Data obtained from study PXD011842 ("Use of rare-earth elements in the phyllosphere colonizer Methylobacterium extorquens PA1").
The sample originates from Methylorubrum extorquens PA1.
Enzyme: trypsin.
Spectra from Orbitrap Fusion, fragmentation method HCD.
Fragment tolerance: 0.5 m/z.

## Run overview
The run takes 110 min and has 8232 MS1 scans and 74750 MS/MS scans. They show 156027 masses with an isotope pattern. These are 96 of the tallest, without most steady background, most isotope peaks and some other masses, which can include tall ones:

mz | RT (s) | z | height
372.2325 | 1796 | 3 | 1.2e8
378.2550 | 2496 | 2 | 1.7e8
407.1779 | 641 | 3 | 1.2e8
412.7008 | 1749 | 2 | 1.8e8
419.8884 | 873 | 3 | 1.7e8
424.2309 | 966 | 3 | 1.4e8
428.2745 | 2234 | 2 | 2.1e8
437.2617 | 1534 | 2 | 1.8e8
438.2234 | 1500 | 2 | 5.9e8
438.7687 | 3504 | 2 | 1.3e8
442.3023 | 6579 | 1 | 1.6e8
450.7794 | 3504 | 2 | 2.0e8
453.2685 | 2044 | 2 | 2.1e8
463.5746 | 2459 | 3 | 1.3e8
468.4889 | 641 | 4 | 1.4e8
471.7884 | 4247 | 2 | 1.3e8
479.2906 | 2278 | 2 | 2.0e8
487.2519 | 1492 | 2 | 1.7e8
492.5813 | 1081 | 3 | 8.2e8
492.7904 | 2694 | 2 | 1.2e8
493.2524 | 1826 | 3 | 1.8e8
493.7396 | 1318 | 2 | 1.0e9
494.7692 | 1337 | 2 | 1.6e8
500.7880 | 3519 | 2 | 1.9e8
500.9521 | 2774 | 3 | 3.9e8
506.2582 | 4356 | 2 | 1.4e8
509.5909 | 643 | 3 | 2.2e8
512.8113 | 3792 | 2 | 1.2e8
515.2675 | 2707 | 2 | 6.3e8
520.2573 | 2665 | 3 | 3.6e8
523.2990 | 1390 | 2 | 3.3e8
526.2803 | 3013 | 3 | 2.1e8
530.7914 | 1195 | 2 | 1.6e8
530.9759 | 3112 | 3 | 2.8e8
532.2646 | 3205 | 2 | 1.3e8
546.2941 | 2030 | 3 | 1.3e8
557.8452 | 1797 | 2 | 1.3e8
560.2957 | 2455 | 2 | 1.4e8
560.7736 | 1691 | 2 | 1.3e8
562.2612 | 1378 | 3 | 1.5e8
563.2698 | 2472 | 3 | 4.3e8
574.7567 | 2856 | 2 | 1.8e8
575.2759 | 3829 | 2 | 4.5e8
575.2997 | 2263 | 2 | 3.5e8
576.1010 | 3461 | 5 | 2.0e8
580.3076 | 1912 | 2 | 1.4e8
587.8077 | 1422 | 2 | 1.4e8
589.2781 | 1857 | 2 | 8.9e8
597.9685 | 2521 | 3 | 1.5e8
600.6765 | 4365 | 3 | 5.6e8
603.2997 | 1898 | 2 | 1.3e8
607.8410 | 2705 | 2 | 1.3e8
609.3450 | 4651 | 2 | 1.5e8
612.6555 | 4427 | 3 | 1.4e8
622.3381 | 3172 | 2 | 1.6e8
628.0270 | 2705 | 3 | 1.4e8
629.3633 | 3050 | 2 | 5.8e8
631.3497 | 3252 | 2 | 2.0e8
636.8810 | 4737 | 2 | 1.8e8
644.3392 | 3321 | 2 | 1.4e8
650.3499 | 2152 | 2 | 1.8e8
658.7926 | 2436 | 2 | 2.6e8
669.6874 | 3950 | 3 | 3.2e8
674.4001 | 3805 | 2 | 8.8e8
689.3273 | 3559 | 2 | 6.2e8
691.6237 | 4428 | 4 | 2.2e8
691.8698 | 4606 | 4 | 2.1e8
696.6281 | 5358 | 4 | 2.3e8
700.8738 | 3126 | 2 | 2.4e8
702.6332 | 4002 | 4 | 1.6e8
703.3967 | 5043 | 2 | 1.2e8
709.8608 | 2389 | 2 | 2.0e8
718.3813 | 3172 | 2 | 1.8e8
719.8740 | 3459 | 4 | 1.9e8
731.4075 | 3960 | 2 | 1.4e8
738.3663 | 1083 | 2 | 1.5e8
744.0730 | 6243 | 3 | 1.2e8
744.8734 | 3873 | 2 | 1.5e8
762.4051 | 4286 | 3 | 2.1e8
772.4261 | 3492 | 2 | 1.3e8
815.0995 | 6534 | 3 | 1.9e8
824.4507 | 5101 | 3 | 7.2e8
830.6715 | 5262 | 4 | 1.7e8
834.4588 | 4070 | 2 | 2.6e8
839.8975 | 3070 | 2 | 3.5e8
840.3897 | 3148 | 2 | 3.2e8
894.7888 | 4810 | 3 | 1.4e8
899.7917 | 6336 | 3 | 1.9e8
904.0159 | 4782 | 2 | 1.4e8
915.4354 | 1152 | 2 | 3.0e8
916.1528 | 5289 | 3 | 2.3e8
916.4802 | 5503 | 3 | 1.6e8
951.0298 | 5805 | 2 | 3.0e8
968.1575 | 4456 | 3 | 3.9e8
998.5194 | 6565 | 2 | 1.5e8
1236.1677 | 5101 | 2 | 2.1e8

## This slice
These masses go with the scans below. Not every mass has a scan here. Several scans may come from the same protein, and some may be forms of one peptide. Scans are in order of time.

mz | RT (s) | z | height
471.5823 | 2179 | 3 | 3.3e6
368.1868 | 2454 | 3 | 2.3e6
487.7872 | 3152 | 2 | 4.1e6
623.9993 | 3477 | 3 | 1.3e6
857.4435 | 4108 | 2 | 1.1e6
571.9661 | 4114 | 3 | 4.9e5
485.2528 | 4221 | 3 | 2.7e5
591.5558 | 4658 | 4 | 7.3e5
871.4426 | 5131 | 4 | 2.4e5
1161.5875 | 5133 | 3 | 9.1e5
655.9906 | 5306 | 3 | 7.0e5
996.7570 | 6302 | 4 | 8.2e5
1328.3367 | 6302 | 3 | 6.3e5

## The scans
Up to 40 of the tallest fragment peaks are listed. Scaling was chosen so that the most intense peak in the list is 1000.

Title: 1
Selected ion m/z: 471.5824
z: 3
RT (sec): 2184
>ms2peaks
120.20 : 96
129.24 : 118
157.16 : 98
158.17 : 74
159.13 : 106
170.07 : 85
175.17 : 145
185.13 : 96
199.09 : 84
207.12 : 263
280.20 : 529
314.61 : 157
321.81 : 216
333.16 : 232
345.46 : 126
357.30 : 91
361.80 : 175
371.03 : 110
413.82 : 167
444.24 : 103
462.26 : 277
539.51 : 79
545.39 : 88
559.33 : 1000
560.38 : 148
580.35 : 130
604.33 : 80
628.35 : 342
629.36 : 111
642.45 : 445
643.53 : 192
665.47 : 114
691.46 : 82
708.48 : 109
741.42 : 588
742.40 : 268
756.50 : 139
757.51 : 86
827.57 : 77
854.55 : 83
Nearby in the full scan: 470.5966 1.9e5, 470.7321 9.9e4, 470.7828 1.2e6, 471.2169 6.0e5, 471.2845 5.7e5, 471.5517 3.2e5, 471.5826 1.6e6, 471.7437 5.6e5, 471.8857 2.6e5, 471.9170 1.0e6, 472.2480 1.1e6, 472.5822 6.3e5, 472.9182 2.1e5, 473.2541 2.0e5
Ion assignments: y1-H2O+ (157.16), y1+ (175.17), y5++ (280.20), b5++ (314.61), y3+ (333.16), y4-H2O+ (444.24), y4+ (462.26), y5+ (559.33), y5+ isotope (560.38), b5+ (628.35), b5+ isotope (629.36), b6+ (741.42), b6+ isotope (742.40), b7+ (854.55)
Proposed sequence: VC(+57.02)RPDLIPEGTR
Confidence: 99%
Could also be: -
Source protein: Putative molybdopterin oxidoreductase (TK0001_4093, A0A2N9ATN1, Methylorubrum extorquens)

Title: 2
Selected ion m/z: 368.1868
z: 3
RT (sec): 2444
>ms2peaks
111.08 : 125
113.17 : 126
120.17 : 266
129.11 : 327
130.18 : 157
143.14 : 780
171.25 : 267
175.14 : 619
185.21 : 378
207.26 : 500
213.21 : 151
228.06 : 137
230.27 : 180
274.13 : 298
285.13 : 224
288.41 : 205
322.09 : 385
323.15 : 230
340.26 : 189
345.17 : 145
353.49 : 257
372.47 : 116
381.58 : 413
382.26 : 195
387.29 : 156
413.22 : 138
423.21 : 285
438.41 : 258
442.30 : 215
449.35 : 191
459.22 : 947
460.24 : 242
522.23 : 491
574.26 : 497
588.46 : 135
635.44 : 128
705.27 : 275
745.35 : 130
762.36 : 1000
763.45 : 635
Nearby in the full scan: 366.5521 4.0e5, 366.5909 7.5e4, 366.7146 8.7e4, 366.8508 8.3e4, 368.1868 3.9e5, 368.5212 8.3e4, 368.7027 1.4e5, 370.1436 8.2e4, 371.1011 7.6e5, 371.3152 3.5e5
Ion assignments: imm. F (120.17), a2+ (143.14), b2+ or b4++ (171.25), y1+ (175.14), b3+ (228.06), y2+ (322.09), y5++ (353.49), y6++ (381.58), y7++ (438.41), y3+ (459.22), y3+ isotope (460.24), y4+ (574.26), y5+ (705.27), y6+ (762.36), y6+ isotope (763.45)
Proposed sequence: LGGIGMDHFR
Confidence: 99%
Could also be: -
Source protein: Putative molybdopterin oxidoreductase (TK0001_4093, A0A2N9ATN1, Methylorubrum extorquens)

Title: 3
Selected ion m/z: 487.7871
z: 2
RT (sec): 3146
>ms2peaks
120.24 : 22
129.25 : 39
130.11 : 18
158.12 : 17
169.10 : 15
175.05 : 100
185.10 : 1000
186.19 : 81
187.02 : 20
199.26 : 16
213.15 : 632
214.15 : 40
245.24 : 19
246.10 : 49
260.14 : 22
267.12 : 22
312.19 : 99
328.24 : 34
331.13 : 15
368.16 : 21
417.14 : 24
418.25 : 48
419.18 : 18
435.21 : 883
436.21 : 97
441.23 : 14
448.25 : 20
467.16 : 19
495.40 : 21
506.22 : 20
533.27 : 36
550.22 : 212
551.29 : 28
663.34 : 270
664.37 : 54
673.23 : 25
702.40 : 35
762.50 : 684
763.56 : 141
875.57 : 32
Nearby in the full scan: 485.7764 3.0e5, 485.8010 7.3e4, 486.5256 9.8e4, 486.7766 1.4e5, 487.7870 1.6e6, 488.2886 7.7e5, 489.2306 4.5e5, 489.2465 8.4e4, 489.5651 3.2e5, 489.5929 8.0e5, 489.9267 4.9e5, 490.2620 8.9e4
Ion assignments: y1+ (175.05), a2+ (185.10), b2+ (213.15), b3+ (312.19), y3-H2O+ (417.14), y3-NH3+ (418.25), y3-NH3+ isotope (419.18), y3+ (435.21), y3+ isotope (436.21), y4-NH3+ (533.27), y4+ (550.22), y4+ isotope (551.29), y5+ (663.34), y5+ isotope (664.37), y6+ (762.50), y6+ isotope (763.56), y7+ (875.57)
Proposed sequence: VIVIDPYR
Confidence: 99%
Could also be: -
Source protein: Putative molybdopterin oxidoreductase (TK0001_4093, A0A2N9ATN1, Methylorubrum extorquens)

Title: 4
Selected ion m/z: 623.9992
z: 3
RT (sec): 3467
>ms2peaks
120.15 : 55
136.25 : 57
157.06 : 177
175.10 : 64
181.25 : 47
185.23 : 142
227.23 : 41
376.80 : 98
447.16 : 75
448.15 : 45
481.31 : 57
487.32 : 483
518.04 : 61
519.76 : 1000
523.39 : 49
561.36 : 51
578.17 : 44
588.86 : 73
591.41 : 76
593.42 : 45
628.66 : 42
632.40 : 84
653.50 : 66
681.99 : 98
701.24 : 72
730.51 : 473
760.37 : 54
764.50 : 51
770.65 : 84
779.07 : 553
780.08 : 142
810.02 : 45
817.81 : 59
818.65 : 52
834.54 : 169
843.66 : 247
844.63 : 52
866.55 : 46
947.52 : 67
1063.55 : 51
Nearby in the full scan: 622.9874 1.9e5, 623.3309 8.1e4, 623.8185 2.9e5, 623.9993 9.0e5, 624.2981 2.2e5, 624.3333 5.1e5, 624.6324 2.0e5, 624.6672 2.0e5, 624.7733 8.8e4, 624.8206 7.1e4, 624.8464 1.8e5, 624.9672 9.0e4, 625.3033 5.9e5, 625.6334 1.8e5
Ion assignments: imm. F (120.15), a2+ or y1-H2O+ (157.06), y1+ (175.10), b2+ (185.23), y13+++ (487.32), y14+++ (519.76), y10++ (588.86), y4+ (591.41), y11++ (653.50), y12++ (681.99), y13++ (730.51), b15++ (770.65), y14++ (779.07), y15-H2O++ (834.54), y15++ (843.66), b10-H2O+ (947.52)
Proposed sequence: AIEPPGETVANAELFRR
Confidence: 99%
Could also be: -
Source protein: Putative molybdopterin oxidoreductase (TK0001_4093, A0A2N9ATN1, Methylorubrum extorquens)

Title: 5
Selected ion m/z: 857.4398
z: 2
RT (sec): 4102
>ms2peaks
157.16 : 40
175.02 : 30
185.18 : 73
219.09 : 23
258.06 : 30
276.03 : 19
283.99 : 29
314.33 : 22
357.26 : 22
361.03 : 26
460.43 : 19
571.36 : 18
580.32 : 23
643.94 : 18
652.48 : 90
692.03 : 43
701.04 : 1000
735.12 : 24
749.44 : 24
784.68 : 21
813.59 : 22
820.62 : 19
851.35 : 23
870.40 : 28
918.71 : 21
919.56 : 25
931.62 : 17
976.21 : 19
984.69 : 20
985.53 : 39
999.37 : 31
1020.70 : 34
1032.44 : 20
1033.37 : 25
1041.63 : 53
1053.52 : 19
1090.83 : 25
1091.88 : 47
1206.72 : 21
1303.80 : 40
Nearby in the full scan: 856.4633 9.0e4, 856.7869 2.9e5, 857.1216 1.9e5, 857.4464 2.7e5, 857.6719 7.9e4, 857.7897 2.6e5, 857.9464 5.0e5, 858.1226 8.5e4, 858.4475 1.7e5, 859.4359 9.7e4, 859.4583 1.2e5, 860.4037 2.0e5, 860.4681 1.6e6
Compared with scan 4, the neutral mass is about 156.11 Da lighter. The peaks in common include that scan's b2+ and y1+. Shifted by that mass, divided by the ion's charge: scan 4's y13++ to 652.48 (y12++ here), y14++ to 701.04 (y13++ here).
Ion assignments: y1+ (175.02), b2+ (185.18), b3+ (314.33), y12++ (652.48), y13-H2O++ (692.03), y13++ (701.04), y6+ (749.44), y7+ (820.62), y8+ (919.56), y9+ (1020.70), y11+ (1206.72), y12+ (1303.80)
Proposed sequence: AIEPPGETVANAELFR
Confidence: 90%
Could also be: -
Source protein: Putative molybdopterin oxidoreductase (TK0001_4093, A0A2N9ATN1, Methylorubrum extorquens)

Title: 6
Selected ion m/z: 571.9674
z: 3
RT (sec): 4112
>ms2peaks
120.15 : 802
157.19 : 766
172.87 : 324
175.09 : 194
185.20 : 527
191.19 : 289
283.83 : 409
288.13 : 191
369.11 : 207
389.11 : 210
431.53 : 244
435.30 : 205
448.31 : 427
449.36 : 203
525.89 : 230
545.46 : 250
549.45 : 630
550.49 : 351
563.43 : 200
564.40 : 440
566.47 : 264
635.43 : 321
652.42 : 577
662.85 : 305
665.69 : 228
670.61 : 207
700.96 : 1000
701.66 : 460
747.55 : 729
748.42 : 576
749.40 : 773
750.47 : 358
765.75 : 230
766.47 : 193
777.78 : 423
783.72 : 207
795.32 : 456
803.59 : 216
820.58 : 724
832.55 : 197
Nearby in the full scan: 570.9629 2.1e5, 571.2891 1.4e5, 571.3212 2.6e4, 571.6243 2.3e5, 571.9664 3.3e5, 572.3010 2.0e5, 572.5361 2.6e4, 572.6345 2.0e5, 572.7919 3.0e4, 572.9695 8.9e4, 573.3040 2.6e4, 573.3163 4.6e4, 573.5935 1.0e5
Same neutral mass as scan 5, in a different charge state and at about the same time. The peaks in common include scan 5's b2+, y1+, y6+, y7+, y12++ and y13++.
Ion assignments: imm. F (120.15), a2+ or y1-H2O+ (157.19), y1+ (175.09), b2+ (185.20), y3+ (435.30), y4+ (564.40), y5+ (635.43), y12++ (652.42), y13++ (700.96), y6+ (749.40), y6+ isotope (750.47), y14++ (765.75), y7+ (820.58)
Proposed sequence: AIEPPGETVANAELFR
Confidence: 99%
Could also be: -
Source protein: Putative molybdopterin oxidoreductase (TK0001_4093, A0A2N9ATN1, Methylorubrum extorquens)

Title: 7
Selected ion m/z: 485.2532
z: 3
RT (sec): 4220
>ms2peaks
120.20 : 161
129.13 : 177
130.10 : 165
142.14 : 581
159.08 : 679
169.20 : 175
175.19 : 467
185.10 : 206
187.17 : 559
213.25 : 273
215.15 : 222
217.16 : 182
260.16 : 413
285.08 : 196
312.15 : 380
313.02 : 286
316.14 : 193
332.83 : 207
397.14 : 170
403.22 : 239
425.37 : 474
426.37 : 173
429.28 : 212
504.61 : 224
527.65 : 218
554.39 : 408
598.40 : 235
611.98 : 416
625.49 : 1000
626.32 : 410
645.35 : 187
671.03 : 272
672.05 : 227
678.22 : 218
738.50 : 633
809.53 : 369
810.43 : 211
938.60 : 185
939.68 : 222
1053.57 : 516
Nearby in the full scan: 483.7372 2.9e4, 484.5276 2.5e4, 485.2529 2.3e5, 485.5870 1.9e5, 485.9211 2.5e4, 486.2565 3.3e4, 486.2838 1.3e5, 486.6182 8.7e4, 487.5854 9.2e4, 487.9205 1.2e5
Ion assignments: imm. W (159.08), y1+ (175.19), a2+ (187.17), y3++ (213.25), b2+ (215.15), y2+ (312.15), y3+ (425.37), y3+ isotope (426.37), y9++ (527.65), y4+ (554.39), y5+ (625.49), y5+ isotope (626.32), b5+ (645.35), y11++ (671.03), y6+ (738.50), y7+ (809.53), y7+ isotope (810.43), y8+ (938.60), y9+ (1053.57)
Proposed sequence: ITWDEALAEIHR
Confidence: 99%
Could also be: -
Source protein: Putative molybdopterin oxidoreductase (TK0001_4093, A0A2N9ATN1, Methylorubrum extorquens)

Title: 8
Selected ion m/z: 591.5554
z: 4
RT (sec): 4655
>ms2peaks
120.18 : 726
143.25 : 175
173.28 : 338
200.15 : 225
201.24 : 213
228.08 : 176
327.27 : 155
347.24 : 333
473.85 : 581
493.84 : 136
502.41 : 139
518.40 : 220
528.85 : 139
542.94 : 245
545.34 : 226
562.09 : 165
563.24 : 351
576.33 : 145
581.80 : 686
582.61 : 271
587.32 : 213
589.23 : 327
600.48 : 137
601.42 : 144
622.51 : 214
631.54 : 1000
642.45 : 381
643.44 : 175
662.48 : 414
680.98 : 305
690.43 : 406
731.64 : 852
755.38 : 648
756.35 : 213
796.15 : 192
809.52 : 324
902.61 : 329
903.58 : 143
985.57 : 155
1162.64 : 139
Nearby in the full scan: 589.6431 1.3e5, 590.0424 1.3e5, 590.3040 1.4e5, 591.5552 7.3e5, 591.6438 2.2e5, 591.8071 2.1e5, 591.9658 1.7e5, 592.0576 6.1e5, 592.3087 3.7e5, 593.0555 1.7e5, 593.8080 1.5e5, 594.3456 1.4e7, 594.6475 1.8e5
Ion assignments: imm. F (120.18), a2+ (143.25), y3+ (347.24), y8++ (473.85), b9++ (502.41), b10-H2O++ (542.94), y5-H2O+ (545.34), y5+ (563.24), y10++ (581.80), p-H2O++++ (587.32), b11++ or b16+++ (601.42), y11-H2O++ (622.51), y11++ (631.54), b6+ (642.45), b6+ isotope (643.44), y6+ (662.48), y12++ (680.98), y13++ (731.64), b7+ (755.38), b7+ isotope (756.35), y14-H2O++ (796.15), y7+ (809.52), b8+ (902.61), b8+ isotope (903.58), b9-H2O+ (985.57), y10+ (1162.64)
Proposed sequence: GLAREDLFTVVSEHFVTDTAR
Confidence: 99%
Could also be: -
Source protein: Putative molybdopterin oxidoreductase (TK0001_4093, A0A2N9ATN1, Methylorubrum extorquens)

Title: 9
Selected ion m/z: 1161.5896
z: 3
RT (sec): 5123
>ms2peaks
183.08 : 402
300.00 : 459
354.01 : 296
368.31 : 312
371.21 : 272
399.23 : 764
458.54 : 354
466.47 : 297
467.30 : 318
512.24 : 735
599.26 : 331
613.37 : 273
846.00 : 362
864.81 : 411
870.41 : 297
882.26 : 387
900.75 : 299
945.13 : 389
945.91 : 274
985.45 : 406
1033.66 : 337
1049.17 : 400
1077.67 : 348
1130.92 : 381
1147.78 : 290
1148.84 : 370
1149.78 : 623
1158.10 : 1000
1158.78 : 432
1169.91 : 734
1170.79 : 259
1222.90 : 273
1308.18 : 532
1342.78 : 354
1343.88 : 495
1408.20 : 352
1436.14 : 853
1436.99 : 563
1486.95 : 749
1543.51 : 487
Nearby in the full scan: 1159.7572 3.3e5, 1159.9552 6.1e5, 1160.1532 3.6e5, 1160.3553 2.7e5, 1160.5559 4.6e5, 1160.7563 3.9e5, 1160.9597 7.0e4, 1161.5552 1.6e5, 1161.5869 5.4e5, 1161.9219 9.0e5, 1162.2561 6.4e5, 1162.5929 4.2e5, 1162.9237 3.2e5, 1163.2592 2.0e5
Ion assignments: b3+ (300.00), a4+ (371.21), b4+ (399.23), b5+ (512.24), b6+ (613.37), b9+ (870.41), b19++ (945.13), y10+ (1033.66), y11+ (1147.78), y26++ (1342.78), y28++ (1436.14)
Proposed sequence: LGEVLTGEAGIEPGIHALMVYNANPVSNSTETAK
Confidence: 90%
Could also be: -
Source protein: Putative molybdopterin oxidoreductase (TK0001_4093, A0A2N9ATN1, Methylorubrum extorquens)

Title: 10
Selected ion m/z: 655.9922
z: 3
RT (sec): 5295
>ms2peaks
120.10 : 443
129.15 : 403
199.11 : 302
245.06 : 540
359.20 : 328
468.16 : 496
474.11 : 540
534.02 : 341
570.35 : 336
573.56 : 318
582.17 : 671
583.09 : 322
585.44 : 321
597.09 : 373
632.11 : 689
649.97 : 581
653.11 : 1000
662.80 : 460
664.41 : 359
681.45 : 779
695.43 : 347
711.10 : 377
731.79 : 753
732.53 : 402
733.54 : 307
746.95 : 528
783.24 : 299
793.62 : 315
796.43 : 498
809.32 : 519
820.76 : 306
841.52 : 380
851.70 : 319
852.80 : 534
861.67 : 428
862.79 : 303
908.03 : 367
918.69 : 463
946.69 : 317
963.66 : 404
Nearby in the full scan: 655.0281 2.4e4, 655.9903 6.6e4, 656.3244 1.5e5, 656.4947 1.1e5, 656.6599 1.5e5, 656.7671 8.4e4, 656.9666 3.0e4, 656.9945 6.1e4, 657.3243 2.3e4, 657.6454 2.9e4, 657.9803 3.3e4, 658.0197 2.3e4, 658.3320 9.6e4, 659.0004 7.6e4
Relative to scan 8, the neutral mass is about 397.24 Da lighter. Recurring here: that scan's y7+, y8++, y10++ and y13++. Shifted by that mass: scan 8's b6+ to 245.06 (b2+ here).
Ion assignments: imm. F (120.10), b2+ (245.06), y8++ (474.11), y10++ (582.17), p-H2O+++ (649.97), b11++ (653.11), y13++ (731.79), y7+ (809.32), y15++ (861.67)
Proposed sequence: EDLFTVVSEHFVTDTAR
Confidence: 90%
Could also be: -
Source protein: Putative molybdopterin oxidoreductase (TK0001_4093, A0A2N9ATN1, Methylorubrum extorquens)

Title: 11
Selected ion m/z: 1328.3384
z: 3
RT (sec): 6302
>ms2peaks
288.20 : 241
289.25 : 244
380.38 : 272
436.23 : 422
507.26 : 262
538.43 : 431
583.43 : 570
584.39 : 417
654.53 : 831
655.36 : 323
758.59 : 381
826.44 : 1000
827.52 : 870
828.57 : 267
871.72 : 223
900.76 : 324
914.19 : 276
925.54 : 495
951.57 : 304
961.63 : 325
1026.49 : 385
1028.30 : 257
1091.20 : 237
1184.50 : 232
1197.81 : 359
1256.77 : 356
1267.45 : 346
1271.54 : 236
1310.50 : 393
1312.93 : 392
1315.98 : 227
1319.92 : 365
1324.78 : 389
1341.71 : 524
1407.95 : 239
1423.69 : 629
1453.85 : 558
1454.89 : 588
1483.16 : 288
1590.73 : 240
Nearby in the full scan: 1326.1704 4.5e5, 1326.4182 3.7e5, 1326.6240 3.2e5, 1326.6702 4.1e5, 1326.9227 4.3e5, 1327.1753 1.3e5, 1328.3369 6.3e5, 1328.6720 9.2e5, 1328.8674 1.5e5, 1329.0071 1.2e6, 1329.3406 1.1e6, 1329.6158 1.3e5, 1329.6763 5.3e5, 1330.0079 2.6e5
Ion assignments: b3-H2O+ (288.20), y2+ (289.25), y3+ (436.23), y4+ (583.43), y5+ (654.53), y5+ isotope (655.36), y7+ (826.44), y8+ (925.54), y9+ (1026.49), b24-H2O++ (1271.54), y12+ (1324.78), y13+ (1423.69), b14+ (1453.85), b14+ isotope (1454.89)
Proposed sequence: FTGIIETHGAEAILPYNYLGNEGVVQGLTVGDAFFNR
Confidence: 90%
Could also be: -
Source protein: Putative molybdopterin oxidoreductase (TK0001_4093, A0A2N9ATN1, Methylorubrum extorquens)

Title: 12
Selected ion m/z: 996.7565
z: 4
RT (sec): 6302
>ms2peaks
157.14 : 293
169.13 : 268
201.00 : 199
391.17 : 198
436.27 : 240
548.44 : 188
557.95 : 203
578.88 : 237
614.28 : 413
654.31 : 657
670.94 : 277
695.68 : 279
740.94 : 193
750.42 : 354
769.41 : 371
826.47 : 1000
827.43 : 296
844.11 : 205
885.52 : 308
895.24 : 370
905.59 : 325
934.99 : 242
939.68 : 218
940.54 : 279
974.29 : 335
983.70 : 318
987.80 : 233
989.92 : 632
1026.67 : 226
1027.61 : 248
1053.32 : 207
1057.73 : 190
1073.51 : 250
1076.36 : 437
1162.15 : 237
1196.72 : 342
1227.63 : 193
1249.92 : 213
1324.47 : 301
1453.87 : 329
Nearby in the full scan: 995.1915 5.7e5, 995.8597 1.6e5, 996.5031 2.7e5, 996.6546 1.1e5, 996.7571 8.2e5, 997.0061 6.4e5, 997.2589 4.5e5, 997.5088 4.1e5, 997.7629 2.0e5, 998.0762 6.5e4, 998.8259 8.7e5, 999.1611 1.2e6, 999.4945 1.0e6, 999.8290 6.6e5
Ion assignments: y1-H2O+ (157.14), y3+ (436.27), b11++ (578.88), b12++ (614.28), y5+ (654.31), b13++ (670.94), y6+ (769.41), y7+ (826.47), y7+ isotope (827.43), y18++ (940.54), y9+ (1026.67), b10+ (1027.61), y11+ (1196.72), b12+ (1227.63), b14+ (1453.87)
Proposed sequence: FTGIIETHGAEAILPYNYLGNEGVVQGLTVGDAFFNR as its M+1 isotope
Confidence: 90%
Could also be: -
Source protein: Putative molybdopterin oxidoreductase (TK0001_4093, A0A2N9ATN1, Methylorubrum extorquens)

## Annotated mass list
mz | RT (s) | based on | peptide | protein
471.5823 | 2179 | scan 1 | VC(+57.02)RPDLIPEGTR | Putative molybdopterin oxidoreductase (A0A2N9ATN1)
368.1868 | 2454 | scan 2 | LGGIGMDHFR | Putative molybdopterin oxidoreductase (A0A2N9ATN1)
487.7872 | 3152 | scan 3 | VIVIDPYR | Putative molybdopterin oxidoreductase (A0A2N9ATN1)
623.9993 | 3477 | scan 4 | AIEPPGETVANAELFRR | Putative molybdopterin oxidoreductase (A0A2N9ATN1)
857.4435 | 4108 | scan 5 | AIEPPGETVANAELFR | Putative molybdopterin oxidoreductase (A0A2N9ATN1)
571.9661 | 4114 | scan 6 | AIEPPGETVANAELFR | Putative molybdopterin oxidoreductase (A0A2N9ATN1)
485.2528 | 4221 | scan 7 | ITWDEALAEIHR | Putative molybdopterin oxidoreductase (A0A2N9ATN1)
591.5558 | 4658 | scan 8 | GLAREDLFTVVSEHFVTDTAR | Putative molybdopterin oxidoreductase (A0A2N9ATN1)
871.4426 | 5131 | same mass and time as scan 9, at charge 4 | LGEVLTGEAGIEPGIHALMVYNANPVSNSTETAK | Putative molybdopterin oxidoreductase (A0A2N9ATN1)
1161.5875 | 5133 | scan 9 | LGEVLTGEAGIEPGIHALMVYNANPVSNSTETAK | Putative molybdopterin oxidoreductase (A0A2N9ATN1)
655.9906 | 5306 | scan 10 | EDLFTVVSEHFVTDTAR | Putative molybdopterin oxidoreductase (A0A2N9ATN1)
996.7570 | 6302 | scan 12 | FTGIIETHGAEAILPYNYLGNEGVVQGLTVGDAFFNR as its M+1 isotope | Putative molybdopterin oxidoreductase (A0A2N9ATN1)
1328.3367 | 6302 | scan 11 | FTGIIETHGAEAILPYNYLGNEGVVQGLTVGDAFFNR | Putative molybdopterin oxidoreductase (A0A2N9ATN1)

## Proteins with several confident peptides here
- Scans 1, 2, 3, 4, 5, 6, 7, 8, 9, 10, 11 and 12: 10 peptides of Putative molybdopterin oxidoreductase (TK0001_4093, A0A2N9ATN1, Methylorubrum extorquens). These scans cover residues 98-109, 111-147, 215-222, 361-372, 379-412, 416-436, 468-484 and 515-524 of its 726 residues.